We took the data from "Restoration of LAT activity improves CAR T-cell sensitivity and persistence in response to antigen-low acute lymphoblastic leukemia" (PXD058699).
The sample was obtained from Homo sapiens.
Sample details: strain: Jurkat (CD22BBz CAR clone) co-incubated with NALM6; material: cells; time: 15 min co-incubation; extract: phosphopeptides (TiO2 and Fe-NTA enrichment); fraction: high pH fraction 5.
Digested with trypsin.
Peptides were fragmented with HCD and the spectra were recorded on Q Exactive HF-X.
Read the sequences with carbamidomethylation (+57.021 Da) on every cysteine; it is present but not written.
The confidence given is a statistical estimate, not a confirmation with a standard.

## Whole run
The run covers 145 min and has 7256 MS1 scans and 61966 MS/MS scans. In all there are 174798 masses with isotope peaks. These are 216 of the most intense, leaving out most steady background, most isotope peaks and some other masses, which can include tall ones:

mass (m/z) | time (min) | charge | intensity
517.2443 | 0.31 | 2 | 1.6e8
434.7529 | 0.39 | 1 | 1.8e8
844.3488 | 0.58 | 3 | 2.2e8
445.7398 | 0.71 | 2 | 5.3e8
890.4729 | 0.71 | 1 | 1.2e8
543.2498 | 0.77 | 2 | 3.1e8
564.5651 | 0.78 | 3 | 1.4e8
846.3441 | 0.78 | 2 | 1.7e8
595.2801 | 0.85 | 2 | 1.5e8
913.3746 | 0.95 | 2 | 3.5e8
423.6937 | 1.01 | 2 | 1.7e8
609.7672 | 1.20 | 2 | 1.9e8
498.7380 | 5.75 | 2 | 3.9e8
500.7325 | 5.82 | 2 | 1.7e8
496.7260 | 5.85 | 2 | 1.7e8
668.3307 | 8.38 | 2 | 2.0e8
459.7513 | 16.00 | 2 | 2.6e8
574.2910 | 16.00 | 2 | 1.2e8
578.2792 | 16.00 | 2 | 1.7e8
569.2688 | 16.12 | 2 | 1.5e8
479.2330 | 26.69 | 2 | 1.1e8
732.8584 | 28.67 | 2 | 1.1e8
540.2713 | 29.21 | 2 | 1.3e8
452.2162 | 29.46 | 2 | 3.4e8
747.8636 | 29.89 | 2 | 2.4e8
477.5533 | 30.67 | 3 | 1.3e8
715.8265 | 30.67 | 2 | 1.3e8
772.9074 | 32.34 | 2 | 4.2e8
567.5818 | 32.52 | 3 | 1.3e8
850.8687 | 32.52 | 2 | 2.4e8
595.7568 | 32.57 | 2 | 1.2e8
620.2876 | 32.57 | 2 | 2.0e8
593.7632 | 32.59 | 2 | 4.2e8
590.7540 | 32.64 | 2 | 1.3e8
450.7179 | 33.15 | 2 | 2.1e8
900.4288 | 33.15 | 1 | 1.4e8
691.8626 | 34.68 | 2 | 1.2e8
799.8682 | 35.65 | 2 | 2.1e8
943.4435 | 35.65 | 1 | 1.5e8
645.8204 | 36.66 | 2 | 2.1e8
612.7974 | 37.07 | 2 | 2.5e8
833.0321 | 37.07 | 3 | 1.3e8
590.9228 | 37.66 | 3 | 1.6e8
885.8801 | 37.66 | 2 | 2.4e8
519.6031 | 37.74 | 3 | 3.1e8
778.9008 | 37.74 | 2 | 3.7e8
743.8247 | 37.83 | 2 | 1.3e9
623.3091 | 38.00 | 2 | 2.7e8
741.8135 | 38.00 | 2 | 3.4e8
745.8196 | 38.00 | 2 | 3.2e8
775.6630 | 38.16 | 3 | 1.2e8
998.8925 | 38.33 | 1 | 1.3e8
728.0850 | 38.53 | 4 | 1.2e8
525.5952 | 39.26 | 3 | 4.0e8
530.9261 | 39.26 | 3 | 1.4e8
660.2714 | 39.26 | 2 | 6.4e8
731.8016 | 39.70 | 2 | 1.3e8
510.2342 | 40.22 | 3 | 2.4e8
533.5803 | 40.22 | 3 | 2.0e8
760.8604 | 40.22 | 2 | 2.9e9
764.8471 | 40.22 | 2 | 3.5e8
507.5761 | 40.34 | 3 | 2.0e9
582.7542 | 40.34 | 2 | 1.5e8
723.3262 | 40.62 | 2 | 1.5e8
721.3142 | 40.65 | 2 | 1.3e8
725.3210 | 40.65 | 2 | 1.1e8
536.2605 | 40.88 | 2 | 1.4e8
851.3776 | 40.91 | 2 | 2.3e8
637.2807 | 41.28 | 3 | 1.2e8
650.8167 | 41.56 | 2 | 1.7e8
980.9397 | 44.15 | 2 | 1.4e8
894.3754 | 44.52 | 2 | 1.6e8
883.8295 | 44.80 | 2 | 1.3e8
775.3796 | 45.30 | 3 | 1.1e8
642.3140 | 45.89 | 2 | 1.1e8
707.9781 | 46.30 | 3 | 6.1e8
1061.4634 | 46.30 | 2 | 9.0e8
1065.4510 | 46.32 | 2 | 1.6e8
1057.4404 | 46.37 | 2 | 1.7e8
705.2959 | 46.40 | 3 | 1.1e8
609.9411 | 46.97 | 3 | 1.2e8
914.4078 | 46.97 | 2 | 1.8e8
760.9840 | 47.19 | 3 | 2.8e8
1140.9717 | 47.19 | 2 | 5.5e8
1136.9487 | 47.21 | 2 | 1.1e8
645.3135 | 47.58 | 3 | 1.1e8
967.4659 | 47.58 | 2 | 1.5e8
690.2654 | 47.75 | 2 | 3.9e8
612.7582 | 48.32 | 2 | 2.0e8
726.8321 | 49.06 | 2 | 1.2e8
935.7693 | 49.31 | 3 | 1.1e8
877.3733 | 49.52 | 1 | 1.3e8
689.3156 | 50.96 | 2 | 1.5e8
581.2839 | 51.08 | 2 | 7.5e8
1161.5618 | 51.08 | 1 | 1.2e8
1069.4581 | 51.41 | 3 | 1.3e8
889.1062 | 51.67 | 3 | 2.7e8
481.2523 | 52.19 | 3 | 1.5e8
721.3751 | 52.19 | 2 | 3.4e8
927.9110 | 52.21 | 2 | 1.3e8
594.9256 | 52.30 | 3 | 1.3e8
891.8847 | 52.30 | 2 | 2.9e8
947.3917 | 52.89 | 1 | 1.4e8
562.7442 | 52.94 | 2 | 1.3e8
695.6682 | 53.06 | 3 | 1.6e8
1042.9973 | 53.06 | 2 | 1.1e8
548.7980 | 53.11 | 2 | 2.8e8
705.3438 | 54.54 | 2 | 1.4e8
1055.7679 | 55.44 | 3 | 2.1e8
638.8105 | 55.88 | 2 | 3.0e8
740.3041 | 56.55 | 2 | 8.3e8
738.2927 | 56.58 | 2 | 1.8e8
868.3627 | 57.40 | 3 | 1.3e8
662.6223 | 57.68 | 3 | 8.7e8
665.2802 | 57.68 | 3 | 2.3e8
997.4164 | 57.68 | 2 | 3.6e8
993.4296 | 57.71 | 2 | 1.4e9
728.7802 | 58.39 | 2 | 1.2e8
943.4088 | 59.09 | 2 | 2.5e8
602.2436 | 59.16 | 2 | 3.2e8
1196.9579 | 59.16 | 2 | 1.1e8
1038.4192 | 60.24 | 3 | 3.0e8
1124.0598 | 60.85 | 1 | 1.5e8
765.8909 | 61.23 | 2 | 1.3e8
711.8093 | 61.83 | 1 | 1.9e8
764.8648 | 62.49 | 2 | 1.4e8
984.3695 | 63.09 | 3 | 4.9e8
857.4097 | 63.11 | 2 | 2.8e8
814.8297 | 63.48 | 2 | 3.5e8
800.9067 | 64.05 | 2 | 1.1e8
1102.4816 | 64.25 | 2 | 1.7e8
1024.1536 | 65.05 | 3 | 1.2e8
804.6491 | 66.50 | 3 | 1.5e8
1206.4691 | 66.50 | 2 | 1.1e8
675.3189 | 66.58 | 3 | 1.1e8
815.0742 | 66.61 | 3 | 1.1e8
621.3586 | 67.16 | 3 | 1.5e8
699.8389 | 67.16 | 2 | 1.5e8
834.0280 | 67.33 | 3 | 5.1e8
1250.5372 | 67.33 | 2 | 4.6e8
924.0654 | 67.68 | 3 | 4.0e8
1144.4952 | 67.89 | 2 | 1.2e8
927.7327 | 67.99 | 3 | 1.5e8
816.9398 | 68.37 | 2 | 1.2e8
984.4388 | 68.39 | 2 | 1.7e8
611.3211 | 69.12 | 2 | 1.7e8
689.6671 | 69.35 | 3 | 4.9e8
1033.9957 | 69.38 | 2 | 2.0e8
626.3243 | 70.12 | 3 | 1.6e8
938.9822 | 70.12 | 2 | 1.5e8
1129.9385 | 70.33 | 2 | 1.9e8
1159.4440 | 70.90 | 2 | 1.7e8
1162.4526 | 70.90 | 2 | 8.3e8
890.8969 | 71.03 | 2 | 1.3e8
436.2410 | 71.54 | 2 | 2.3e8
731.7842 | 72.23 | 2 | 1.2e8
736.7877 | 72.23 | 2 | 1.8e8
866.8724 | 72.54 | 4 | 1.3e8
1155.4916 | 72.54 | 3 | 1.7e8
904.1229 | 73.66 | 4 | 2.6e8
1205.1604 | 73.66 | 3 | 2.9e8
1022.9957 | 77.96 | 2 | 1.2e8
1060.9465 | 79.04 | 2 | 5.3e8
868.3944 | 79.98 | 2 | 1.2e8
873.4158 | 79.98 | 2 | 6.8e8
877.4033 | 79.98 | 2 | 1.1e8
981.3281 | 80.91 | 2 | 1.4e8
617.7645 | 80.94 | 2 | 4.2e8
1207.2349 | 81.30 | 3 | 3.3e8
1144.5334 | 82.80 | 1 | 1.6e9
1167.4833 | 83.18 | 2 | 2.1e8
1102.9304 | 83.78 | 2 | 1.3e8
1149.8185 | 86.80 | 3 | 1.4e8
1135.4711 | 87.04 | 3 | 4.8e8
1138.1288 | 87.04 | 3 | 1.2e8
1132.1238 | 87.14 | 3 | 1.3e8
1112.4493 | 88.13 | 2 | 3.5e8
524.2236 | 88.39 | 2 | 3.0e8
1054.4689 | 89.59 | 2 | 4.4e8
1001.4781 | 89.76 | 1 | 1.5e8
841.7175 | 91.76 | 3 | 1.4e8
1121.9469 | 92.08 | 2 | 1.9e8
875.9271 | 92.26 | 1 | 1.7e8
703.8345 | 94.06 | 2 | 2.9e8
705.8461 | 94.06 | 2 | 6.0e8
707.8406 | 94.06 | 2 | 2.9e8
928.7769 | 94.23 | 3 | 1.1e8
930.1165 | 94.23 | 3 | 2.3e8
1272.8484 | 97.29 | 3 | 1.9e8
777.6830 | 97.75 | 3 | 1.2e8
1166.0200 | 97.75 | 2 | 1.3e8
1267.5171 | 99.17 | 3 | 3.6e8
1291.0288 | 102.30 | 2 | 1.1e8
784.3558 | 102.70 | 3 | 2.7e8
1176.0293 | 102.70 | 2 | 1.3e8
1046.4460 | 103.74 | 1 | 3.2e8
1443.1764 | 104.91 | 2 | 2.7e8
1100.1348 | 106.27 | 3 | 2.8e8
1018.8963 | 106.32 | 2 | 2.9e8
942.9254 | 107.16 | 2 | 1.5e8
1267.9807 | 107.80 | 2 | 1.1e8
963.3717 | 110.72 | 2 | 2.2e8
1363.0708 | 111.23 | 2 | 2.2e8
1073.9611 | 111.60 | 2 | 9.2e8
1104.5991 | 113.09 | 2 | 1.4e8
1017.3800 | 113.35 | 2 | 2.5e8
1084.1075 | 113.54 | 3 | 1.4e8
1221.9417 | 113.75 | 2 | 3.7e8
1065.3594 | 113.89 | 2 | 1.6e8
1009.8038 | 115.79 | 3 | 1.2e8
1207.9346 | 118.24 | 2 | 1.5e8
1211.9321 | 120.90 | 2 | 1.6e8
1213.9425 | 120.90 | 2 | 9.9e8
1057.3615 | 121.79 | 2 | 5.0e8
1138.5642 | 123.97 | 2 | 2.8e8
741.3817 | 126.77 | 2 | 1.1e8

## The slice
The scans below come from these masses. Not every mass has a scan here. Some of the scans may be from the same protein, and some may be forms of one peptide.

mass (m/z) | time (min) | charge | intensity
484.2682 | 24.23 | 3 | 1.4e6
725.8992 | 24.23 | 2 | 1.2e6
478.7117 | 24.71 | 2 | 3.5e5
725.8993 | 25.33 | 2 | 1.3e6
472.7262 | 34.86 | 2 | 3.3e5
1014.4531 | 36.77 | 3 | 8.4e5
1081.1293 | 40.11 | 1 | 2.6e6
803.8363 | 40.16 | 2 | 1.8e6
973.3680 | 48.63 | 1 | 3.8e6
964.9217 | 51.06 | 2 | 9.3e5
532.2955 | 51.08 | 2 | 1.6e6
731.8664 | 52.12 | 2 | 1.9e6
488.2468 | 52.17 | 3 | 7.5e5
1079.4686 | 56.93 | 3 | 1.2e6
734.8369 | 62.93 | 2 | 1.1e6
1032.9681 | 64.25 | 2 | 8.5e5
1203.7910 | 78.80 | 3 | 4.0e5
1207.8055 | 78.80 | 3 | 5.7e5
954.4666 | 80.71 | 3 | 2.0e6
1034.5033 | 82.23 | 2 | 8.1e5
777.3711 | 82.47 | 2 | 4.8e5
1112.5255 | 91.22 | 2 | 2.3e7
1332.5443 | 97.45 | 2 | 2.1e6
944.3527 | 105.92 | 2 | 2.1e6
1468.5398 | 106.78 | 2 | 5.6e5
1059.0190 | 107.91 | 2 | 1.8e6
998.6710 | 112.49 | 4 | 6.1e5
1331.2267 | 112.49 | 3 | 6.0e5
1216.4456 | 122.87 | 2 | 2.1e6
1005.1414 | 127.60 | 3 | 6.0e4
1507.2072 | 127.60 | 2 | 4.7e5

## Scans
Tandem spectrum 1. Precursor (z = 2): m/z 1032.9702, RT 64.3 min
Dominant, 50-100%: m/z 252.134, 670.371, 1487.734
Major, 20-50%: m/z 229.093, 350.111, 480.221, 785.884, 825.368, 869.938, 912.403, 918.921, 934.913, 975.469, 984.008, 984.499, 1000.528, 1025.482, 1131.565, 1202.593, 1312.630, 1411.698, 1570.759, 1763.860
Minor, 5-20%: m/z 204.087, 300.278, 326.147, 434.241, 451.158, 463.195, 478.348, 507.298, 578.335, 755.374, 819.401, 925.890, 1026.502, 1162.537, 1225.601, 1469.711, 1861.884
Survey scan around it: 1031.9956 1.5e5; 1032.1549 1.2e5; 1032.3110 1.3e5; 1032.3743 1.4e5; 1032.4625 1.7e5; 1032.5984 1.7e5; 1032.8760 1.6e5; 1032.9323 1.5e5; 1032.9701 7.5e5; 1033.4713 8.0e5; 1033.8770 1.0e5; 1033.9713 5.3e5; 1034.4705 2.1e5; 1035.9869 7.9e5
Matches:
* NNPAT[+79.9663]PSTAMGSSVPYSTAK[+4.0251]: 0.90
Protein: Nuclear pore complex protein Nup214 (NUP214, P35658)
Fragment annotation: 670.371 y6+, 1000.528 y10+, 1131.565 y11+, 1202.593 y12+, 1487.734 y15+, 918.921 y18++, 229.093 b2+, 326.147 b3+, 1469.711 y15-H2O+, 1570.759 y16-H3PO4+, 785.884 y16-H3PO4++, 869.938 y18-H3PO4++, 480.221 b5-H3PO4+, 350.111 internal-PAT[+79.9663]

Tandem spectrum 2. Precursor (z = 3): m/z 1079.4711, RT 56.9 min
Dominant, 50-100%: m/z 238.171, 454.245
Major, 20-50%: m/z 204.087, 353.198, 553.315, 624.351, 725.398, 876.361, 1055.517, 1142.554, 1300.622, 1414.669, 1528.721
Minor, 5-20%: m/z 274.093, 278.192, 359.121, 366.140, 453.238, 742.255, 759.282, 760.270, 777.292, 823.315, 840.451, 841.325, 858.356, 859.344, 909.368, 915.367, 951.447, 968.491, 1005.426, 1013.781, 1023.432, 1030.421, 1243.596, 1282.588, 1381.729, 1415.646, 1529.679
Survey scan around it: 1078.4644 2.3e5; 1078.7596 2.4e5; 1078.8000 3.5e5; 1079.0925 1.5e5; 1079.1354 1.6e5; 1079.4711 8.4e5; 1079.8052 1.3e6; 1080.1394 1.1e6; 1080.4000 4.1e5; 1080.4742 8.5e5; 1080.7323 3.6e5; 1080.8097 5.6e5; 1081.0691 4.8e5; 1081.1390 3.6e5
Matches:
* TTSEDNEVFGEADANQNNGTSSQDTAVTDSK[+4.0251]: 0.99
Protein: Myelin basic protein (MBP, P02686)
Fragment annotation: 238.171 y2+, 353.198 y3+, 454.245 y4+, 553.315 y5+, 624.351 y6+, 725.398 y7+, 968.491 y9+, 1055.517 y10+, 1142.554 y11+, 1243.596 y12+, 1300.622 y13+, 1414.669 y14+, 1528.721 y15+, 777.292 b7+, 876.361 b8+, 1023.432 b9+, 759.282 b7-H2O+, 760.270 b7-NH3+, 858.356 b8-H2O+, 859.344 b8-NH3+, 1005.426 b9-H2O+, 359.121 internal-EDN

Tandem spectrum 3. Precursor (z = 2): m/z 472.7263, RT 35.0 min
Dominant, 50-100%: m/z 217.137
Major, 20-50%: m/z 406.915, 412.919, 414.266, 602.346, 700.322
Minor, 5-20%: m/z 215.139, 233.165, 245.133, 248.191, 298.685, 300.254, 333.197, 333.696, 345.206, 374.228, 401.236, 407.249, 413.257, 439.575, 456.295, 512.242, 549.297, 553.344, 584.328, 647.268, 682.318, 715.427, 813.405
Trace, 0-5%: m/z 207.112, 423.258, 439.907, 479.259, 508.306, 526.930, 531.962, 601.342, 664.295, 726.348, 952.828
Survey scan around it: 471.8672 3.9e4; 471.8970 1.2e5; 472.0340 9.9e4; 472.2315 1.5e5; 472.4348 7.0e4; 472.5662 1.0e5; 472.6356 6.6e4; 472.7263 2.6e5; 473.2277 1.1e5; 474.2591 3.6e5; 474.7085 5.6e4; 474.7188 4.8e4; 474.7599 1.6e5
Matches:
* MISTPS[+79.9663]PK[+4.0251]: 0.98
Protein: Nuclear cap-binding protein subunit 3 (NCBP3, Q53F19)
Fragment annotation: 248.191 y2+, 512.242 y4+, 700.322 y6+, 813.405 y7+, 245.133 b2+, 414.266 y4-H3PO4+, 602.346 y6-H3PO4+, 682.318 y6-H2O+, 715.427 y7-H3PO4+, 217.137 a2+

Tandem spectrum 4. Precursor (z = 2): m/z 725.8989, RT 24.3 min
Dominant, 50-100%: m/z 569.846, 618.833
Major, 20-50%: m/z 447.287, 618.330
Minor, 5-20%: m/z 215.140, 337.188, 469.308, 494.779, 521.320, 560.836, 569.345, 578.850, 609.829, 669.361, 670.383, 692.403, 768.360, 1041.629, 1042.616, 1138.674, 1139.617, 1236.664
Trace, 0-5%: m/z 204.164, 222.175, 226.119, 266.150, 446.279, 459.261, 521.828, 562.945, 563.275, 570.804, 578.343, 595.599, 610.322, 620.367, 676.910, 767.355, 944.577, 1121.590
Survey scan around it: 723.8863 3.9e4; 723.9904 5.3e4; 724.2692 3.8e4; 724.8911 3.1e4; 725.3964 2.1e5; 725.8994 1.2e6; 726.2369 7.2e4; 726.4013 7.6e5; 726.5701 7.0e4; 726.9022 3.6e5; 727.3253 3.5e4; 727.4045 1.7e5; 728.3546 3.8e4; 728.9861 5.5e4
Matches:
* ITPPAAK[+4.0251]PGS[+79.9663]PQAK[+4.0251]: 0.99
Protein: Nuclear pore complex protein Nup214 (NUP214, P35658)
Fragment annotation: 222.175 y2+, 447.287 y4+, 768.360 y7+, 1139.617 y11+, 1236.664 y12+, 618.833 y12++, 669.361 y13++, 215.140 b2+, 204.164 y2-H2O+, 670.383 y7-H3PO4+, 944.577 y10-H3PO4+, 1041.629 y11-H3PO4+, 1121.590 y11-H2O+, 521.320 y11-H3PO4++, 569.846 y12-H3PO4++, 609.829 y12-H2O++, 610.322 y12-NH3++, 620.367 y13-H3PO4++, 676.910 precursor-H3PO4++, 226.119 internal-PQ, 266.150 internal-PPA, 337.188 internal-PPAA, 469.308 internal-PPAAK[+4.0251]

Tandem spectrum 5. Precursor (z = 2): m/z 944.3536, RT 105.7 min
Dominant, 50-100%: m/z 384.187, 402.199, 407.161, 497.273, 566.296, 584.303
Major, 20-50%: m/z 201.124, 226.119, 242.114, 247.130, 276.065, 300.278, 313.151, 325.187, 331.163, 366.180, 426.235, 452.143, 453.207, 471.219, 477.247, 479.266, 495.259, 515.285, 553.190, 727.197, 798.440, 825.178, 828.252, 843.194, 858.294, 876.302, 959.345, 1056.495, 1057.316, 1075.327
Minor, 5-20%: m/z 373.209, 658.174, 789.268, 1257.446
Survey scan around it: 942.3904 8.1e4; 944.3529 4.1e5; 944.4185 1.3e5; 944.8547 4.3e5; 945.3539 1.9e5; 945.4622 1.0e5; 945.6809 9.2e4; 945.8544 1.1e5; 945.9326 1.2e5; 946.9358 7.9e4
Matches:
* AATSAISITSS[+79.9663]DS[+79.9663]ECDI: 0.15
* AATSAISITS[+79.9663]SDS[+79.9663]ECDI: 0.15
* AATSAISITS[+79.9663]S[+79.9663]DSECDI: 0.10
* AATSAISIT[+79.9663]SS[+79.9663]DSECDI: 0.10
Too few site-determining ions to place the modification firmly.
Protein: Homeobox protein SIX6 (SIX6, O95475), if the peptide is right
Fragment annotation (first sequence): 247.130 y2+, 407.161 y3+, 331.163 b4+, 402.199 b5+, 515.285 b6+, 1075.327 y9-H3PO4+, 226.119 b3-H2O+, 313.151 b4-H2O+, 384.187 b5-H2O+, 497.273 b6-H2O+, 584.303 b7-H2O+, 798.440 b9-H2O+, 201.124 internal-IS, 276.065 internal-CD, 373.209 internal-TSAI

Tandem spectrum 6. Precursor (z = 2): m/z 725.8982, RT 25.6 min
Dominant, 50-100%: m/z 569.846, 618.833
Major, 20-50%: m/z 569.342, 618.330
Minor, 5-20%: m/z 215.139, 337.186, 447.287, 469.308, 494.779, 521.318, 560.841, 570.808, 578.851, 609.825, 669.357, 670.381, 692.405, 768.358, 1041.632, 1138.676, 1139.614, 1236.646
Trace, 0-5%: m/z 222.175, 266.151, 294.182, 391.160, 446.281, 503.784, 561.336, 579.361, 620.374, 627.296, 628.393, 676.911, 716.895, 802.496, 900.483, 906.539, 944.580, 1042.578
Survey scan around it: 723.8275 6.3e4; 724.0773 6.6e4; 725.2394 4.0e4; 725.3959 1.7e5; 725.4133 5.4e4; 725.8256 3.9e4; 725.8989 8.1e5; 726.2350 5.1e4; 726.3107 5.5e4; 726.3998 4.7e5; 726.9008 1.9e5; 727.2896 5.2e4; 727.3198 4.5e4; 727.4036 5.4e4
Same precursor as scan 4. The peaks in common include that scan's b2+, y2+, y4+, y7+, y11+, y12++ and y13++.
Matches:
* ITPPAAK[+4.0251]PGS[+79.9663]PQAK[+4.0251]: 0.99
Protein: Nuclear pore complex protein Nup214 (NUP214, P35658)
Fragment annotation: 222.175 y2+, 447.287 y4+, 768.358 y7+, 900.483 y8+, 1139.614 y11+, 618.833 y12++, 669.357 y13++, 215.139 b2+, 670.381 y7-H3PO4+, 802.496 y8-H3PO4+, 944.580 y10-H3PO4+, 1041.632 y11-H3PO4+, 521.318 y11-H3PO4++, 1138.676 y12-H3PO4+, 569.846 y12-H3PO4++, 609.825 y12-H2O++, 620.374 y13-H3PO4++, 294.182 b3-H2O+, 906.539 b10-H3PO4+, 676.911 precursor-H3PO4++, 716.895 precursor-H2O++, 266.151 internal-PPA, 337.186 internal-PPAA, 469.308 internal-PPAAK[+4.0251]

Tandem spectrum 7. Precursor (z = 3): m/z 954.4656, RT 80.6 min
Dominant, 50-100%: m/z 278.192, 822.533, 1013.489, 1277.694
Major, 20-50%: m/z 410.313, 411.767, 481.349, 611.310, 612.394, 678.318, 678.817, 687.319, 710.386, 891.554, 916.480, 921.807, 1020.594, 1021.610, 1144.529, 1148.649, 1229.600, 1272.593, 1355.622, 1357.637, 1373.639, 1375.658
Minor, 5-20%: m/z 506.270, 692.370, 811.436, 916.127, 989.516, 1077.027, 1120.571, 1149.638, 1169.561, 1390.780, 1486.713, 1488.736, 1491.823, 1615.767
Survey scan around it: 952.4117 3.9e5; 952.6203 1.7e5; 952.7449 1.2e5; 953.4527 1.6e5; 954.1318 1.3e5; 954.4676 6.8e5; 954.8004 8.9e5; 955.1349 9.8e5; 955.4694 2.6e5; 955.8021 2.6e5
Matches:
* SVISHSVTSDMQTIEQES[+79.9663]PIMAK[+4.0251]PR[+6.0201]: 0.99
Protein: ADP-ribosylation factor GTPase-activating protein 3 (ARFGAP3, Q9NP61)
Fragment annotation: 278.192 y2+, 410.313 y3+, 481.349 y4+, 612.394 y5+, 822.533 y7+, 411.767 y7++, 989.516 y8+, 1375.658 y11+, 1488.736 y12+, 1169.561 y20++, 611.310 b6+, 710.386 b7+, 811.436 b8+, 1013.489 b10+, 1144.529 b11+, 1272.593 b12+, 1373.639 b13+, 687.319 b13++, 1486.713 b14+, 1615.767 b15+, 891.554 y8-H3PO4+, 1020.594 y9-H3PO4+, 1148.649 y10-H3PO4+, 1229.600 y10-NH3+, 1277.694 y11-H3PO4+, 1357.637 y11-H2O+, 1390.780 y12-H3PO4+, 1491.823 y13-H3PO4+, 1120.571 y20-H3PO4++, 506.270 b5-H2O+, 692.370 b7-H2O+, 1355.622 b13-H2O+, 678.318 b13-H2O++, 678.817 b13-NH3++, 921.807 precursor-H3PO4+++

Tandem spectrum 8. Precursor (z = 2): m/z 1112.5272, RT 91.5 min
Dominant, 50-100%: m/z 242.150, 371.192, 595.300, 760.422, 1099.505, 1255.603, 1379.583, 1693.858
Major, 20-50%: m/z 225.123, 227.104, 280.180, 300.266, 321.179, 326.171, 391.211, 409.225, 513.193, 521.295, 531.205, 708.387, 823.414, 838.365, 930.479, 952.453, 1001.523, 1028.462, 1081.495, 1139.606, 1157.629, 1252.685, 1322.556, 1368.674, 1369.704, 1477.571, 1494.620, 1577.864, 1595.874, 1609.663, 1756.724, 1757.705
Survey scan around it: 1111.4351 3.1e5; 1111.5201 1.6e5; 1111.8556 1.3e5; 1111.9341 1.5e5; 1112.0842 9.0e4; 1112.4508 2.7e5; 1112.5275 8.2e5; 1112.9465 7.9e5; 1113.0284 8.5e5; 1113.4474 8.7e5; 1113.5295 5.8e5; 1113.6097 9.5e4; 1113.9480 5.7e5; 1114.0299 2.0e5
Matches:
* AEGDGTPEVLGVATS[+79.9663]PAASLSSK: 0.85
Protein: Homeobox protein SIX6 (SIX6, O95475)
Fragment annotation: 321.179 y3+, 521.295 y5+, 760.422 y8+, 1028.462 y10+, 1099.505 y11+, 1255.603 y13+, 1368.674 y14+, 1693.858 y17+, 531.205 b6+, 930.479 y10-H3PO4+, 1001.523 y11-H3PO4+, 1081.495 y11-H2O+, 1157.629 y13-H3PO4+, 1595.874 y17-H3PO4+, 513.193 b6-H2O+, 838.365 b9-H2O+, 227.104 internal-PE, 326.171 internal-PEV

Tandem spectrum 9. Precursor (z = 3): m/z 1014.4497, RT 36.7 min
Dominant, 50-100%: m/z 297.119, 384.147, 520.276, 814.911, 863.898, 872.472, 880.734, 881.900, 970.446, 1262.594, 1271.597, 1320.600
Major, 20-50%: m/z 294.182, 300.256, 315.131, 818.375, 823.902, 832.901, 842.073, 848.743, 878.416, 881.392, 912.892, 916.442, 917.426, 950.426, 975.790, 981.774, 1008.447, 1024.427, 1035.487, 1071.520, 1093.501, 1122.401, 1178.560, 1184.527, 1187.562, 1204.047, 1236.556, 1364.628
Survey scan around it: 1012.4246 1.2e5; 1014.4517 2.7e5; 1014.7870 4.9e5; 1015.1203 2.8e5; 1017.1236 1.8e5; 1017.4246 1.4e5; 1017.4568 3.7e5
Matches:
* EGQSPASQAGTQHPPAQATAHSQSS[+79.9663]PEFK: 0.45
* EGQSPASQAGTQHPPAQATAHS[+79.9663]QSSPEFK: 0.25
* EGQSPASQAGTQHPPAQATAHSQS[+79.9663]SPEFK: 0.15
* EGQSPASQAGTQHPPAQAT[+79.9663]AHSQSSPEFK: 0.05
Too few site-determining ions to place the modification firmly.
Protein: Ras and Rab interactor 3 (RIN3, Q8TB24)
Fragment annotation (first sequence): 294.182 y2+, 520.276 y4+, 881.900 y16++, 950.426 y17++, 1236.556 y23++, 1320.600 y25++, 315.131 b3+, 1271.597 y12-H3PO4+, 832.901 y16-H3PO4++, 1184.527 y22-NH3++, 1187.562 y23-H3PO4++, 297.119 b3-H2O+, 863.898 b18-NH3++, 1008.447 precursor-H2O+++

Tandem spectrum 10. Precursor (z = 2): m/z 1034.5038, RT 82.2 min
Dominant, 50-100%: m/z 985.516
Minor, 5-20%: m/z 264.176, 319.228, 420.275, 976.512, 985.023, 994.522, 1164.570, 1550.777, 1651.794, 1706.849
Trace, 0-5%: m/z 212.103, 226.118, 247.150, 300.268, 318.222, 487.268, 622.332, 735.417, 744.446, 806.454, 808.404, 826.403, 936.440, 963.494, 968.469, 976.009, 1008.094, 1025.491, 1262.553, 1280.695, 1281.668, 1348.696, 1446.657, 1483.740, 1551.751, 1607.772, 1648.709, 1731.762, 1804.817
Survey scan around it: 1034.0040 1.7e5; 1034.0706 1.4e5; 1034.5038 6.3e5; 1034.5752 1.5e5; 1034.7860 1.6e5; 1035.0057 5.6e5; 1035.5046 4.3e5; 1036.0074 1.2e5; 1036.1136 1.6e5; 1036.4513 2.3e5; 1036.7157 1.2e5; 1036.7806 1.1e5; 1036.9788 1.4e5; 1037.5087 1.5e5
Matches:
* TR[+6.0201]PGS[+79.9663]FQSLSDALSDTPAK[+4.0251]: 0.45
* TR[+6.0201]PGSFQSLS[+79.9663]DALSDTPAK[+4.0251]: 0.20
* TR[+6.0201]PGSFQS[+79.9663]LSDALSDTPAK[+4.0251]: 0.20
Too few site-determining ions to place the modification firmly.
Protein: Spermatogenesis-defective protein 39 homolog (VIPAS39, Q9H9C1)
Fragment annotation (first sequence): 319.228 y3+, 420.275 y4+, 622.332 y6+, 735.417 y7+, 806.454 y8+, 1483.740 y14+, 1804.817 y17+, 264.176 b2+, 1262.553 b11+, 1446.657 b13+, 1648.709 b15+, 1706.849 y17-H3PO4+, 247.150 b2-NH3+, 487.268 b5-H3PO4+, 1164.570 b11-H3PO4+, 1348.696 b13-H3PO4+, 1550.777 b15-H3PO4+, 1651.794 b16-H3PO4+, 1731.762 b16-H2O+, 826.403 b16-H3PO4++, 985.516 precursor-H3PO4++, 1025.491 precursor-H2O++

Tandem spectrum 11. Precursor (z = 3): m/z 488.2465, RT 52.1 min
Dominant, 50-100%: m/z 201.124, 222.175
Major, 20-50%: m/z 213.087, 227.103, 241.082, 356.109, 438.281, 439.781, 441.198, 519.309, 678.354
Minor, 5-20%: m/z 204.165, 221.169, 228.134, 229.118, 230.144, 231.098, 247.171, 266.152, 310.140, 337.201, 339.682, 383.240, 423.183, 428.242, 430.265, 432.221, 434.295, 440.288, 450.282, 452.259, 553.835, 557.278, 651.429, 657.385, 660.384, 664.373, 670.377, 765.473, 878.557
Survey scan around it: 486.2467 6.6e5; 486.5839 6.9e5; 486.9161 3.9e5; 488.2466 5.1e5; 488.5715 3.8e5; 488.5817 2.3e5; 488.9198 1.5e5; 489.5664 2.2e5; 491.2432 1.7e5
Matches:
* EEDILNK[+4.0251]S[+79.9663]LDAK[+4.0251]: 0.99
Protein: HAUS augmin-like complex subunit 6 (HAUS6, Q7Z4H7)
Fragment annotation: 222.175 y2+, 337.201 y3+, 450.282 y4+, 432.221 y7++, 204.165 y2-H2O+, 519.309 y5-H3PO4+, 651.429 y6-H3PO4+, 765.473 y7-H3PO4+, 383.240 y7-H3PO4++, 878.557 y8-H3PO4+, 439.781 y8-H3PO4++, 553.835 y10-H3PO4++, 241.082 b2-H2O+, 356.109 b3-H2O+, 231.098 a2+, 201.124 internal-DI-CO, 228.134 internal-LN, 229.118 internal-DI, 247.171 internal-NK[+4.0251]

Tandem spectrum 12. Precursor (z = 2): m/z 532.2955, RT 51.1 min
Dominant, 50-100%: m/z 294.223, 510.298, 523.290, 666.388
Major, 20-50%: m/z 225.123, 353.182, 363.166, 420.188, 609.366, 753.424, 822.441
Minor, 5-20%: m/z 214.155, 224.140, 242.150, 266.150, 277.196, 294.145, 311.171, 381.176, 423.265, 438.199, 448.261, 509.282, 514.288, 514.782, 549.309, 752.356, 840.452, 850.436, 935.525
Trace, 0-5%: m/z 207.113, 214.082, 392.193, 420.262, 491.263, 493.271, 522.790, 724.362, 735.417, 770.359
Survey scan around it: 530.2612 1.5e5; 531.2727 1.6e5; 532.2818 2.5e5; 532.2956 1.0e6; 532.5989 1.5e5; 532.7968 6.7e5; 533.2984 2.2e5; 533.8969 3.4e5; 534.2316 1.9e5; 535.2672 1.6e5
Matches: unassigned

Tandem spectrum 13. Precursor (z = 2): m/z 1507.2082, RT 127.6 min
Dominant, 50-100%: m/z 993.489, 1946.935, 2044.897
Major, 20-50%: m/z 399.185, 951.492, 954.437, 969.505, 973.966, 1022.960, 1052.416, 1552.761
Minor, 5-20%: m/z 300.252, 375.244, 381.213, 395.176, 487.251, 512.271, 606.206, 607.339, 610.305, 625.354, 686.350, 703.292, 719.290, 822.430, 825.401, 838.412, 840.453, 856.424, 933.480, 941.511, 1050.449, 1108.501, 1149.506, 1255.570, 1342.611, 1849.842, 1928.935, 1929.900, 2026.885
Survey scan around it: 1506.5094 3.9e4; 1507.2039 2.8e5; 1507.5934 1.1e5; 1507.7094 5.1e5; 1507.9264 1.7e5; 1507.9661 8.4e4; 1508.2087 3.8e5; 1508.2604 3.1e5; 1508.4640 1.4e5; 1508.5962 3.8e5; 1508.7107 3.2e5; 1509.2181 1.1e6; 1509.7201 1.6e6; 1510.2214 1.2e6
Matches:
* GWTPSVDLLPPMS[+79.9663]PLSFDPASEEVYAK: 0.90
Protein: HAUS augmin-like complex subunit 6 (HAUS6, Q7Z4H7)
Fragment annotation: 381.213 y3+, 825.401 y7+, 993.489 y9+, 1108.501 y10+, 1255.570 y11+, 1342.611 y12+, 1552.761 y14+, 2044.897 y18+, 1022.960 y18++, 856.424 b8+, 969.505 b9+, 1849.842 y17-H3PO4+, 1946.935 y18-H3PO4+, 2026.885 y18-H2O+, 973.966 y18-H3PO4++, 610.305 b6-H2O+, 838.412 b8-H2O+, 951.492 b9-H2O+, 941.511 a9+, 399.185 internal-PSVD, 512.271 internal-PSVDL, 625.354 internal-PSVDLL, 703.292 internal-PPMS[+79.9663]PL

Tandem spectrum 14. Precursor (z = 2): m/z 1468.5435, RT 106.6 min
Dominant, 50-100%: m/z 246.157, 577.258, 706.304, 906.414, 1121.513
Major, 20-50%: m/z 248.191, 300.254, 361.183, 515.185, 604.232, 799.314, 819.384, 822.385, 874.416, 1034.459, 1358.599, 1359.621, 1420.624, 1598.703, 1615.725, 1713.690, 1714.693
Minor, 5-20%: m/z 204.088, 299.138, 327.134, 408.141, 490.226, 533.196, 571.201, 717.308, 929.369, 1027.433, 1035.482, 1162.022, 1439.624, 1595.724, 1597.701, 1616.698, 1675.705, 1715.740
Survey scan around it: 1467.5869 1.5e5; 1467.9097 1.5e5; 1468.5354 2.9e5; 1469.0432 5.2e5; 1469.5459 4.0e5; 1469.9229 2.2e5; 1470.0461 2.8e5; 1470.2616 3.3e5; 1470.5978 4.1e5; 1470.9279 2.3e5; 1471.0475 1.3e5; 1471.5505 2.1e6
Matches:
* YYEDLDEVSS[+79.9663]TS[+79.9663]S[+79.9663]VSQSLESEDAR: 0.15
* YYEDLDEVS[+79.9663]STS[+79.9663]S[+79.9663]VSQSLESEDAR: 0.15
* YYEDLDEVS[+79.9663]S[+79.9663]TSS[+79.9663]VSQSLESEDAR: 0.15
* YYEDLDEVS[+79.9663]S[+79.9663]TS[+79.9663]SVSQSLESEDAR: 0.10
Too few site-determining ions to place the modification firmly.
Protein: Nuclear pore complex protein Nup214 (NUP214, P35658), if the peptide is right
Fragment annotation (first sequence): 246.157 y2+, 361.183 y3+, 490.226 y4+, 577.258 y5+, 706.304 y6+, 819.384 y7+, 906.414 y8+, 1121.513 y10+, 327.134 b2+, 571.201 b4+, 799.314 b6+, 1027.433 b8+, 299.138 a2+, 408.141 internal-YED

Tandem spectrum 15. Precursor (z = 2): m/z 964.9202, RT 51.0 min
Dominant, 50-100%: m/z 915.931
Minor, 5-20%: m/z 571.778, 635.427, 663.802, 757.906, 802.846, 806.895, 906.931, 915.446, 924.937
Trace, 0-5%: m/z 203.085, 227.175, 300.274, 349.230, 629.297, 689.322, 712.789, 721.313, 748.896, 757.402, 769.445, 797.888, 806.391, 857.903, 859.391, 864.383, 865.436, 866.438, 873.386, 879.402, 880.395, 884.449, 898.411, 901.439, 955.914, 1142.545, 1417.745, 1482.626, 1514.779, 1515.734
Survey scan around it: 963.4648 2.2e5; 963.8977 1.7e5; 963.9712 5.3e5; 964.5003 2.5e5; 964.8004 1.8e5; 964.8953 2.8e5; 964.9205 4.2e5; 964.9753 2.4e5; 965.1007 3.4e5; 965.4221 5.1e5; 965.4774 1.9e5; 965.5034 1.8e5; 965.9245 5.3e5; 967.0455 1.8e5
Matches: no reliable match

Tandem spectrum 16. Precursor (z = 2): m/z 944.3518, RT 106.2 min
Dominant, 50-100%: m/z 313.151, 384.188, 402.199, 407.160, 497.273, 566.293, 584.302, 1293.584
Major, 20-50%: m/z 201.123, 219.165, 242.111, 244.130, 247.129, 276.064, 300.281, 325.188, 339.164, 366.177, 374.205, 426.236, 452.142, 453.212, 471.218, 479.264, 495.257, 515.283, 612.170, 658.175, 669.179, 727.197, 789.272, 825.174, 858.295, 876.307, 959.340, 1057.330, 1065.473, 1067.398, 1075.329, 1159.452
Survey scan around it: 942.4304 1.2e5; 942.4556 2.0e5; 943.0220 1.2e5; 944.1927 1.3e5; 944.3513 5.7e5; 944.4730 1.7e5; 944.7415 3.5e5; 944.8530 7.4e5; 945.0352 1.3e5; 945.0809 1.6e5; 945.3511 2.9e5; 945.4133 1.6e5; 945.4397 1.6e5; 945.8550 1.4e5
Matches:
* AATSAISITS[+79.9663]S[+79.9663]DSECDI: 0.15
* AATSAISITS[+79.9663]SDS[+79.9663]ECDI: 0.15
* AATSAISITSS[+79.9663]DS[+79.9663]ECDI: 0.10
* AATSAISIT[+79.9663]S[+79.9663]SDSECDI: 0.10
Too few site-determining ions to place the modification firmly.
Protein: Homeobox protein SIX6 (SIX6, O95475), if the peptide is right
Fragment annotation (first sequence): 247.129 y2+, 407.160 y3+, 244.130 b3+, 402.199 b5+, 515.283 b6+, 1075.329 y9-H3PO4+, 313.151 b4-H2O+, 384.188 b5-H2O+, 497.273 b6-H2O+, 584.302 b7-H2O+, 374.205 a5+

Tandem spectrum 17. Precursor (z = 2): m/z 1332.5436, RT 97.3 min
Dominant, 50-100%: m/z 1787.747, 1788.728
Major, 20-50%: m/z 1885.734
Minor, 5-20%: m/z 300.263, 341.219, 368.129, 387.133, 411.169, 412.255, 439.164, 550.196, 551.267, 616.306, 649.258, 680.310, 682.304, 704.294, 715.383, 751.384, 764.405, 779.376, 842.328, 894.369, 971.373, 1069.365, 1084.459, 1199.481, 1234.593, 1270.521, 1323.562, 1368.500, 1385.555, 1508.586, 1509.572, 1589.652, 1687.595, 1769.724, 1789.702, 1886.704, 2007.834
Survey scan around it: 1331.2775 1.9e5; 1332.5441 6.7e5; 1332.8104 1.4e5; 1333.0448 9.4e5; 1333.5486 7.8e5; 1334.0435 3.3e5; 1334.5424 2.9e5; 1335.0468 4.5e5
Matches:
* VLQAM[+15.9949]GYPTGFDADIECMSS[+79.9663]DEK[+4.0251]: 0.60
* VLQAM[+15.9949]GYPTGFDADIECMS[+79.9663]SDEK[+4.0251]: 0.35
Too few site-determining ions to place the modification firmly.
Protein: Spermatid perinuclear RNA-binding protein (STRBP, Q96SI9)
Fragment annotation (first sequence): 1069.365 y8+, 1368.500 y11+, 1687.595 y14+, 1885.734 y16+, 341.219 b3+, 412.255 b4+, 616.306 b6+, 779.376 b7+, 551.267 y5-H3PO4+, 682.304 y6-H3PO4+, 842.328 y7-H3PO4+, 971.373 y8-H3PO4+, 1084.459 y9-H3PO4+, 1199.481 y10-H3PO4+, 1270.521 y11-H3PO4+, 1385.555 y12-H3PO4+, 1589.652 y14-H3PO4+, 1787.747 y16-H3PO4+, 894.369 y16-H3PO4++, 2007.834 y18-H3PO4+, 715.383 b7-CH4SO+, 751.384 a7+, 1323.562 precursor-H2O++, 368.129 internal-M[+15.9949]GY, 439.164 internal-AM[+15.9949]GY

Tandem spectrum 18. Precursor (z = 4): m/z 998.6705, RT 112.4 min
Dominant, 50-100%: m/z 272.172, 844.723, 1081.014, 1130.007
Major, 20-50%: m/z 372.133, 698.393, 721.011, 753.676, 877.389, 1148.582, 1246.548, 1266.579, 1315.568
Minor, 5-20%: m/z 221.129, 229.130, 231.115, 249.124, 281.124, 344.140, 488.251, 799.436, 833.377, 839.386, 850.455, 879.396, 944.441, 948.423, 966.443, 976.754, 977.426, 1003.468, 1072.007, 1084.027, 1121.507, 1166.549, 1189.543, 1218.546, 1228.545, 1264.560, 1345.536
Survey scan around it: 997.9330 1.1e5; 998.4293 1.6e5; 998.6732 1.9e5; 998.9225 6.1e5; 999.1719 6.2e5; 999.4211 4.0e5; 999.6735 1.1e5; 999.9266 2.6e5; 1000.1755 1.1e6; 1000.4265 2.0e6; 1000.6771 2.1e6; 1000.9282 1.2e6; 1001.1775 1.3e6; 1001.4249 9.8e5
Matches:
* FTLGS[+79.9663]PLTS[+79.9663]PGGSPGGCPGEETWHQQYGLGHSLS[+79.9663]PR: 0.50
* FTLGS[+79.9663]PLTSPGGS[+79.9663]PGGCPGEETWHQQYGLGHSLS[+79.9663]PR: 0.20
* FTLGS[+79.9663]PLTS[+79.9663]PGGSPGGCPGEETWHQQYGLGHS[+79.9663]LSPR: 0.05
Too few site-determining ions to place the modification firmly.
Protein: Nuclear factor of activated T-cells, cytoplasmic 3 (NFATC3, Q12968), if the peptide is right
Fragment annotation (first sequence): 272.172 y2+, 833.377 y7+, 1003.468 y9+, 1166.549 y10+, 1130.007 y19++, 753.676 y19+++, 1315.568 y23++, 877.389 y23+++, 976.754 y27+++, 249.124 b2+, 1081.014 y19-H3PO4++, 1121.507 y19-NH3++, 1189.543 y21-H3PO4++, 1266.579 y23-H3PO4++, 231.115 b2-H2O+, 488.251 b5-H3PO4+, 698.393 b7-H3PO4+, 799.436 b8-H3PO4+, 879.396 b8-H2O+, 966.443 b9-H3PO4+, 1264.560 b13-H3PO4+, 221.129 a2+, 372.133 internal-PGGC

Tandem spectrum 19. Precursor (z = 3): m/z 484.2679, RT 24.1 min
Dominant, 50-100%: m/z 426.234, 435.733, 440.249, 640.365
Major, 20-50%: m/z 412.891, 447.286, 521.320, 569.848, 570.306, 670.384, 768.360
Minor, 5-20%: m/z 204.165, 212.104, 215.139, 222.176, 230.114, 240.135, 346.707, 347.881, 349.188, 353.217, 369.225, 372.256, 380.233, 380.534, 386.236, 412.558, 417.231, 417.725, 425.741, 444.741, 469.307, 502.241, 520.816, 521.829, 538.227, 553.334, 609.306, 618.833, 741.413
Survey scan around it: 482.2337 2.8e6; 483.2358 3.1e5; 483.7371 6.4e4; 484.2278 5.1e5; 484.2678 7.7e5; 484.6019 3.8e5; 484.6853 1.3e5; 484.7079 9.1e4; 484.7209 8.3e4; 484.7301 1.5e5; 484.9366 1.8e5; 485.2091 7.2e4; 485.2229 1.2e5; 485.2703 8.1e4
Same neutral mass as scan 6, in a different charge state. The peaks in common include scan 6's b2+, y2+, y4+, y7+ and y12++.
Matches:
* ITPPAAK[+4.0251]PGS[+79.9663]PQAK[+4.0251]: 0.85
Protein: Nuclear pore complex protein Nup214 (NUP214, P35658)
Fragment annotation: 222.176 y2+, 447.286 y4+, 768.360 y7+, 570.306 y11++, 618.833 y12++, 412.891 y12+++, 215.139 b2+, 204.165 y2-H2O+, 670.384 y7-H3PO4+, 521.320 y11-H3PO4++, 569.848 y12-H3PO4++, 240.135 internal-PAA, 372.256 internal-PAAK[+4.0251], 469.307 internal-PPAAK[+4.0251]

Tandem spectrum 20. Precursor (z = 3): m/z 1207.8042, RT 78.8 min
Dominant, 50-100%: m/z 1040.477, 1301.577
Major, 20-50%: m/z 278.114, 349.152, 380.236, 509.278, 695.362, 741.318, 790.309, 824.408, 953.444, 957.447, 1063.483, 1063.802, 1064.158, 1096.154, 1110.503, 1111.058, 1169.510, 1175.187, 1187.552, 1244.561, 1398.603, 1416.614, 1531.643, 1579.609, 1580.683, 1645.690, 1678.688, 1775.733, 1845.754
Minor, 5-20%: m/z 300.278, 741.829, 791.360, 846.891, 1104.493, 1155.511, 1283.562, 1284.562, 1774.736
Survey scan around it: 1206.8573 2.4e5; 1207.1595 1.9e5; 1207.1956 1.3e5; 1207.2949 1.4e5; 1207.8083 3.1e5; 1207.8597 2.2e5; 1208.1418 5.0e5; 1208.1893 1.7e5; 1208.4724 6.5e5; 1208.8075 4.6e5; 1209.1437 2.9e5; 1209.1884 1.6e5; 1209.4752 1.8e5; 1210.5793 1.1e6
Matches:
* YNAESTER[+6.0201]ES[+79.9663]QDT[+79.9663]VAENDDGGFSEEWEAQR[+6.0201]: 0.60
* YNAES[+79.9663]TER[+6.0201]ESQDT[+79.9663]VAENDDGGFSEEWEAQR[+6.0201]: 0.20
* YNAEST[+79.9663]ER[+6.0201]ESQDT[+79.9663]VAENDDGGFSEEWEAQR[+6.0201]: 0.05
Too few site-determining ions to place the modification firmly.
Protein: Presenilin-1 (PSEN1, P49768)
Fragment annotation (first sequence): 380.236 y3+, 509.278 y4+, 695.362 y5+, 824.408 y6+, 953.444 y7+, 1040.477 y8+, 1187.552 y9+, 1244.561 y10+, 1301.577 y11+, 1416.614 y12+, 1531.643 y13+, 1645.690 y14+, 1774.736 y15+, 1845.754 y16+, 278.114 b2+, 349.152 b3+, 957.447 b8+, 1284.562 y11-NH3+, 1155.511 b10-H3PO4+, 1283.562 b11-H3PO4+, 1398.603 b12-H3PO4+, 1579.609 b13-H3PO4+, 790.309 b13-H3PO4++, 1678.688 b14-H3PO4+, 1775.733 y15+ iso1

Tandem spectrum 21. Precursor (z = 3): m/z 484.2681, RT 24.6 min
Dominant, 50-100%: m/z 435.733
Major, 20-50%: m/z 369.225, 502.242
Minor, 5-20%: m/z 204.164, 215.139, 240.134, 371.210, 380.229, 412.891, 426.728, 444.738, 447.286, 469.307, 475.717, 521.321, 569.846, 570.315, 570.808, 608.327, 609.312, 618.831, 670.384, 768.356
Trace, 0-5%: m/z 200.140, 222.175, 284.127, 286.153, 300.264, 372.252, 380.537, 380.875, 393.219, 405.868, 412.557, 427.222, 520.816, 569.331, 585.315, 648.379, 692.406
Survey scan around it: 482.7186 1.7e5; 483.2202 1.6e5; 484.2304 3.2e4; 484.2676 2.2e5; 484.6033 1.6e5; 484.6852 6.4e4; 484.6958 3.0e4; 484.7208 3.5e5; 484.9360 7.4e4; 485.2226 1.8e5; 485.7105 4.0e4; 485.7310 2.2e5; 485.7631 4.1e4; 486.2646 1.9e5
The same precursor as scan 19 and at about the same time. The peaks in common include scan 19's b2+, y2+, y4+, y7+, y12++ and y12+++.
Matches:
* ITPPAAK[+4.0251]PGS[+79.9663]PQAK[+4.0251]: 0.85
Protein: Nuclear pore complex protein Nup214 (NUP214, P35658)
Fragment annotation: 222.175 y2+, 447.286 y4+, 768.356 y7+, 380.537 y11+++, 618.831 y12++, 412.891 y12+++, 215.139 b2+, 204.164 y2-H2O+, 670.384 y7-H3PO4+, 521.321 y11-H3PO4++, 569.846 y12-H3PO4++, 240.134 internal-PAA, 372.252 internal-PAAK[+4.0251], 469.307 internal-PPAAK[+4.0251], 380.875 y11+++ iso1

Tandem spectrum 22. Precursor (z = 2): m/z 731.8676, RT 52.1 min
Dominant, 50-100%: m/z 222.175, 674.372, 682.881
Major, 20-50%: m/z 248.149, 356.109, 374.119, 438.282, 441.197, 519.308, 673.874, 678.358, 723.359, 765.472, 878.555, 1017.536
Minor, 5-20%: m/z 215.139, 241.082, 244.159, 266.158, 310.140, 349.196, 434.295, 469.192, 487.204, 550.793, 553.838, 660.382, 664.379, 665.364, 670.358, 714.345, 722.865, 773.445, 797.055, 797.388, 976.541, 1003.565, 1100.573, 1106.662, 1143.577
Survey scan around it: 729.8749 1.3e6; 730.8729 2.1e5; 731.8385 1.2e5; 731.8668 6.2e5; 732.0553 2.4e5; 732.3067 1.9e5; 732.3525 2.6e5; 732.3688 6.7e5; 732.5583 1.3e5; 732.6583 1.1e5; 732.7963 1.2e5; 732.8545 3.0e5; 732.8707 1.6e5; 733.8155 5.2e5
Matches:
* EEDILNK[+4.0251]S[+79.9663]LDAK[+4.0251]: 0.99
Protein: HAUS augmin-like complex subunit 6 (HAUS6, Q7Z4H7)
Fragment annotation: 222.175 y2+, 976.541 y8+, 374.119 b3+, 487.204 b4+, 519.308 y5-H3PO4+, 765.472 y7-H3PO4+, 878.555 y8-H3PO4+, 1106.662 y10-H3PO4+, 553.838 y10-H3PO4++, 241.082 b2-H2O+, 356.109 b3-H2O+, 469.192 b4-H2O+, 1143.577 b10-H3PO4+, 682.881 precursor-H3PO4++, 722.865 precursor-H2O++, 723.359 precursor-NH3++

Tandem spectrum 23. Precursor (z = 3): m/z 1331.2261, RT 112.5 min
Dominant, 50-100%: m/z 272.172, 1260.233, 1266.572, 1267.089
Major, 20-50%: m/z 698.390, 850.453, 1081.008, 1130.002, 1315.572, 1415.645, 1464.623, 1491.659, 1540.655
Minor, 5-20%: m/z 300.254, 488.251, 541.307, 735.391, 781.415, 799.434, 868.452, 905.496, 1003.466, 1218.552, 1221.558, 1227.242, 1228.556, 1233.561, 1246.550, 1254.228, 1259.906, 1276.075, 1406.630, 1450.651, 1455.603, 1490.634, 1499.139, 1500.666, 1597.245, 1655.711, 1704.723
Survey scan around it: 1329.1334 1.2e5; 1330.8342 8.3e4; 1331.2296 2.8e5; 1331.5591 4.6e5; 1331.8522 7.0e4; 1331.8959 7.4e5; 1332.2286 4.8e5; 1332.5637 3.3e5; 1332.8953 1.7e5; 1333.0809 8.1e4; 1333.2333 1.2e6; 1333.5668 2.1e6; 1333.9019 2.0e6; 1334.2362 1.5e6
Matches:
* FTLGS[+79.9663]PLTS[+79.9663]PGGSPGGCPGEETWHQQYGLGHSLS[+79.9663]PR: 0.65
* FT[+79.9663]LGSPLTS[+79.9663]PGGSPGGCPGEETWHQQYGLGHSLS[+79.9663]PR: 0.10
* FTLGS[+79.9663]PLTS[+79.9663]PGGSPGGCPGEETWHQQYGLGHS[+79.9663]LSPR: 0.05
Too few site-determining ions to place the modification firmly.
Protein: Nuclear factor of activated T-cells, cytoplasmic 3 (NFATC3, Q12968), if the peptide is right
Fragment annotation (first sequence): 272.172 y2+, 1003.466 y9+, 1130.002 y19++, 1315.572 y23++, 1464.623 y27++, 541.307 y5-H3PO4+, 735.391 y7-H3PO4+, 905.496 y9-H3PO4+, 1081.008 y19-H3PO4++, 1266.572 y23-H3PO4++, 1415.645 y27-H3PO4++, 1455.603 y27-H2O++, 1499.139 y28-H3PO4++, 488.251 b5-H3PO4+, 698.390 b7-H3PO4+, 799.434 b8-H3PO4+

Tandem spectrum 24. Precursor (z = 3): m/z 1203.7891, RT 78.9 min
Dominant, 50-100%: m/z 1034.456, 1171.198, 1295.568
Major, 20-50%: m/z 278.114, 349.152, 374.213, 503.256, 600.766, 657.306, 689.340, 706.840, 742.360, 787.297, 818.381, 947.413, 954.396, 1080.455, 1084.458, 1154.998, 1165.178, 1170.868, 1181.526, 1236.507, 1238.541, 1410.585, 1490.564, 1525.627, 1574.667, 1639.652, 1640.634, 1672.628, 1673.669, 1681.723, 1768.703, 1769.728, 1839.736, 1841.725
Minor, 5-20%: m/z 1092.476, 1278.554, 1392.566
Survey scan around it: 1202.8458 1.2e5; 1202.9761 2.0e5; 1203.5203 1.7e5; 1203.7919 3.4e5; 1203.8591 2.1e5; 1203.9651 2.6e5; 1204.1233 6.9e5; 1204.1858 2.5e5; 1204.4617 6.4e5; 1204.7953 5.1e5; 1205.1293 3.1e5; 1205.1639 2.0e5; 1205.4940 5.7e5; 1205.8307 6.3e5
Matches:
* YNAESTERES[+79.9663]QDT[+79.9663]VAENDDGGFSEEWEAQR: 0.55
* YNAES[+79.9663]TERESQDT[+79.9663]VAENDDGGFSEEWEAQR: 0.20
* YNAES[+79.9663]TERES[+79.9663]QDTVAENDDGGFSEEWEAQR: 0.10
* YNAEST[+79.9663]ERESQDT[+79.9663]VAENDDGGFSEEWEAQR: 0.05
Too few site-determining ions to place the modification firmly.
Protein: Presenilin-1 (PSEN1, P49768)
Fragment annotation (first sequence): 374.213 y3+, 503.256 y4+, 689.340 y5+, 818.381 y6+, 947.413 y7+, 1034.456 y8+, 1181.526 y9+, 1238.541 y10+, 1295.568 y11+, 1410.585 y12+, 1525.627 y13+, 1639.652 y14+, 1768.703 y15+, 1839.736 y16+, 278.114 b2+, 349.152 b3+, 1080.455 b9+, 1490.564 b12+, 1278.554 y11-NH3+, 1392.566 b12-H3PO4+, 787.297 b13-H3PO4++, 1672.628 b14-H3PO4+

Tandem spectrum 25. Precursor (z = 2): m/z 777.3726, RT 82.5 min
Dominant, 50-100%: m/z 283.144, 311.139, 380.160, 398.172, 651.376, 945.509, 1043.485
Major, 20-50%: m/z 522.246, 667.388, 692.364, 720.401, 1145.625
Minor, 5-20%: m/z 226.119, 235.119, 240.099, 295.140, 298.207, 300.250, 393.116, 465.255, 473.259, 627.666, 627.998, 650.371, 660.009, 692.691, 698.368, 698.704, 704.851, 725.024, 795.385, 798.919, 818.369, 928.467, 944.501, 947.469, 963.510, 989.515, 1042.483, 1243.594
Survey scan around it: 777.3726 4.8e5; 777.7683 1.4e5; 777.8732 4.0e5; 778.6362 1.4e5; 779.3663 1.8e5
Matches:
* FYSLPQS[+79.9663]PQQFK[+4.0251]: 0.99
Protein: Aspartate--tRNA ligase, mitochondrial (DARS2, Q6PI48)
Fragment annotation: 298.207 y2+, 651.376 y5+, 818.369 y6+, 1043.485 y8+, 522.246 y8++, 1243.594 y10+, 311.139 b2+, 398.172 b3+, 720.401 y6-H3PO4+, 945.509 y8-H3PO4+, 473.259 y8-H3PO4++, 1145.625 y10-H3PO4+, 380.160 b3-H2O+, 283.144 a2+, 226.119 internal-PQ, 393.116 internal-PQS[+79.9663]

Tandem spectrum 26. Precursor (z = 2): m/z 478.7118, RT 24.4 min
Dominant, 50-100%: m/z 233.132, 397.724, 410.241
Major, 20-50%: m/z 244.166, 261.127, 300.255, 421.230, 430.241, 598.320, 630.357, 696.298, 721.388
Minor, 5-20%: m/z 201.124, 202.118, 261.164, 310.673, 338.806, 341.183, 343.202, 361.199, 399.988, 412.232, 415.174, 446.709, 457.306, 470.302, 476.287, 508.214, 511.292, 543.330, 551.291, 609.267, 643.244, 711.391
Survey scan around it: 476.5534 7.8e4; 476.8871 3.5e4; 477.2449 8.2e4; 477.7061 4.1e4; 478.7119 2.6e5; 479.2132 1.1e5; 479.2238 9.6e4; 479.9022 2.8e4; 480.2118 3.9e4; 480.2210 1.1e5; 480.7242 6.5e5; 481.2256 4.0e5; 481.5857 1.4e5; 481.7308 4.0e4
Matches:
* M[+15.9949]ISTPS[+79.9663]PK: 0.98
Protein: Nuclear cap-binding protein subunit 3 (NCBP3, Q53F19)
Fragment annotation: 244.166 y2+, 508.214 y4+, 609.267 y5+, 696.298 y6+, 261.127 b2+, 410.241 y4-H3PO4+, 511.292 y5-H3PO4+, 598.320 y6-H3PO4+, 233.132 a2+, 201.124 internal-IS

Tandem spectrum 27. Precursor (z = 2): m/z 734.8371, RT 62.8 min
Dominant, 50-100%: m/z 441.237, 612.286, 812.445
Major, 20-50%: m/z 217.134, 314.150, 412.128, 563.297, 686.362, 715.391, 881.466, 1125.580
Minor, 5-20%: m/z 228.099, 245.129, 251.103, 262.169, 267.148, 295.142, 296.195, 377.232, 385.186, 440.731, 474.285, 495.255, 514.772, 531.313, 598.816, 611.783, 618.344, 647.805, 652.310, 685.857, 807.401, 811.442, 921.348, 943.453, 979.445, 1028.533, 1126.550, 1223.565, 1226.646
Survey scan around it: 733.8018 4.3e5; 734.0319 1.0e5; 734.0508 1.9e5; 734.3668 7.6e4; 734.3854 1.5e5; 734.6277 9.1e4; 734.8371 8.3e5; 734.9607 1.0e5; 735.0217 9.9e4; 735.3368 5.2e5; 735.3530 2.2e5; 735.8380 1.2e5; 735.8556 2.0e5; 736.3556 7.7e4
Matches:
* SSAPFS[+79.9663]PPSGPPEK[+4.0251]: 0.99
Protein: Rootletin (CROCC, Q5TZA2)
Fragment annotation: 377.232 y3+, 474.285 y4+, 531.313 y5+, 618.344 y6+, 715.391 y7+, 812.445 y8+, 979.445 y9+, 1223.565 y11+, 612.286 y11++, 647.805 y12++, 262.169 y2-H2O+, 881.466 y9-H3PO4+, 441.237 y9-H3PO4++, 1028.533 y10-H3PO4+, 514.772 y10-H3PO4++, 1125.580 y11-H3PO4+, 563.297 y11-H3PO4++, 598.816 y12-H3PO4++, 228.099 b3-H2O+, 217.134 internal-PF-CO, 245.129 internal-PF, 412.128 internal-PFS[+79.9663]

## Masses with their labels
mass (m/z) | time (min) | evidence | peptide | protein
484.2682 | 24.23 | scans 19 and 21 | ITPPAAK[+4.0251]PGS[+79.9663]PQAK[+4.0251] | NUP214
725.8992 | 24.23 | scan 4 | ITPPAAK[+4.0251]PGS[+79.9663]PQAK[+4.0251] | NUP214
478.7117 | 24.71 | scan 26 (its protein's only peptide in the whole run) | M[+15.9949]ISTPS[+79.9663]PK | NCBP3 (rests on one peptide)
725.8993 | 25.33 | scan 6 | ITPPAAK[+4.0251]PGS[+79.9663]PQAK[+4.0251] | NUP214
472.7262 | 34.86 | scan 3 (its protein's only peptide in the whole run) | MISTPS[+79.9663]PK[+4.0251] | NCBP3 (rests on one peptide)
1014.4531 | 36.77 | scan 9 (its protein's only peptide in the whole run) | EGQSPASQAGTQHPPAQATAHSQSS[+79.9663]PEFK (site uncertain) | RIN3 (rests on one peptide)
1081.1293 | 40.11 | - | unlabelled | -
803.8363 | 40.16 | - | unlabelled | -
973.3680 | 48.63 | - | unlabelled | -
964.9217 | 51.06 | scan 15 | unlabelled | -
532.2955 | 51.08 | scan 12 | unlabelled | -
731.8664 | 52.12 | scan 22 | EEDILNK[+4.0251]S[+79.9663]LDAK[+4.0251] | HAUS6
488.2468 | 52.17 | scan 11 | EEDILNK[+4.0251]S[+79.9663]LDAK[+4.0251] | HAUS6
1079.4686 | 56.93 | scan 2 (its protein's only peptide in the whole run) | TTSEDNEVFGEADANQNNGTSSQDTAVTDSK[+4.0251] | MBP (rests on one peptide)
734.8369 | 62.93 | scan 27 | SSAPFS[+79.9663]PPSGPPEK[+4.0251] | CROCC
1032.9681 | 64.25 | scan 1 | NNPAT[+79.9663]PSTAMGSSVPYSTAK[+4.0251] | NUP214
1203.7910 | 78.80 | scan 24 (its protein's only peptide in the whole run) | YNAESTERES[+79.9663]QDT[+79.9663]VAENDDGGFSEEWEAQR (site uncertain) | PSEN1 (rests on one peptide)
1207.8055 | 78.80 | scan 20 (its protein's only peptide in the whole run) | YNAESTER[+6.0201]ES[+79.9663]QDT[+79.9663]VAENDDGGFSEEWEAQR[+6.0201] (site uncertain) | PSEN1 (rests on one peptide)
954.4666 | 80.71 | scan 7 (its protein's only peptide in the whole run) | SVISHSVTSDMQTIEQES[+79.9663]PIMAK[+4.0251]PR[+6.0201] | ARFGAP3 (rests on one peptide)
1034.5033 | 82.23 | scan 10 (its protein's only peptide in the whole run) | TR[+6.0201]PGS[+79.9663]FQSLSDALSDTPAK[+4.0251] (site uncertain) | VIPAS39 (rests on one peptide)
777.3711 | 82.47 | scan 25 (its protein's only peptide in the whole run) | FYSLPQS[+79.9663]PQQFK[+4.0251] | DARS2 (rests on one peptide)
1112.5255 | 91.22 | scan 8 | AEGDGTPEVLGVATS[+79.9663]PAASLSSK | SIX6
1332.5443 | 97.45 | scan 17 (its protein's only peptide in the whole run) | VLQAM[+15.9949]GYPTGFDADIECMSS[+79.9663]DEK[+4.0251] (site uncertain) | STRBP (rests on one peptide)
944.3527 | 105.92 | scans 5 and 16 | AATSAISITS[+79.9663]S[+79.9663]DSECDI (only a guess) | SIX6, if the peptide is right
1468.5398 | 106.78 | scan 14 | YYEDLDEVSS[+79.9663]TS[+79.9663]S[+79.9663]VSQSLESEDAR (only a guess) | NUP214, if the peptide is right
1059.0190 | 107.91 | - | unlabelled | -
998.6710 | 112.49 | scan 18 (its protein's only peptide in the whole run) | FTLGS[+79.9663]PLTS[+79.9663]PGGSPGGCPGEETWHQQYGLGHSLS[+79.9663]PR (uncertain) | NFATC3, if the peptide is right (rests on one peptide)
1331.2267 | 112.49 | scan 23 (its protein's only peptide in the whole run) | FTLGS[+79.9663]PLTS[+79.9663]PGGSPGGCPGEETWHQQYGLGHSLS[+79.9663]PR (uncertain) | NFATC3, if the peptide is right (rests on one peptide)
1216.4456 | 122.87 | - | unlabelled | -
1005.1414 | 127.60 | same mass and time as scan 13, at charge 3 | GWTPSVDLLPPMS[+79.9663]PLSFDPASEEVYAK | HAUS6
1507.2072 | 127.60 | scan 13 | GWTPSVDLLPPMS[+79.9663]PLSFDPASEEVYAK | HAUS6

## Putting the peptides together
- Scans 1, 4, 6, 19 and 21: 2 peptides of Nuclear pore complex protein Nup214 (NUP214, P35658). These scans cover residues 669-682 and 1130-1149 of its 2090 residues. Scan 14 may belong here too.
- Scans 11, 13 and 22: 2 peptides of HAUS augmin-like complex subunit 6 (HAUS6, Q7Z4H7). These scans cover residues 394-420 and 936-947 of its 955 residues.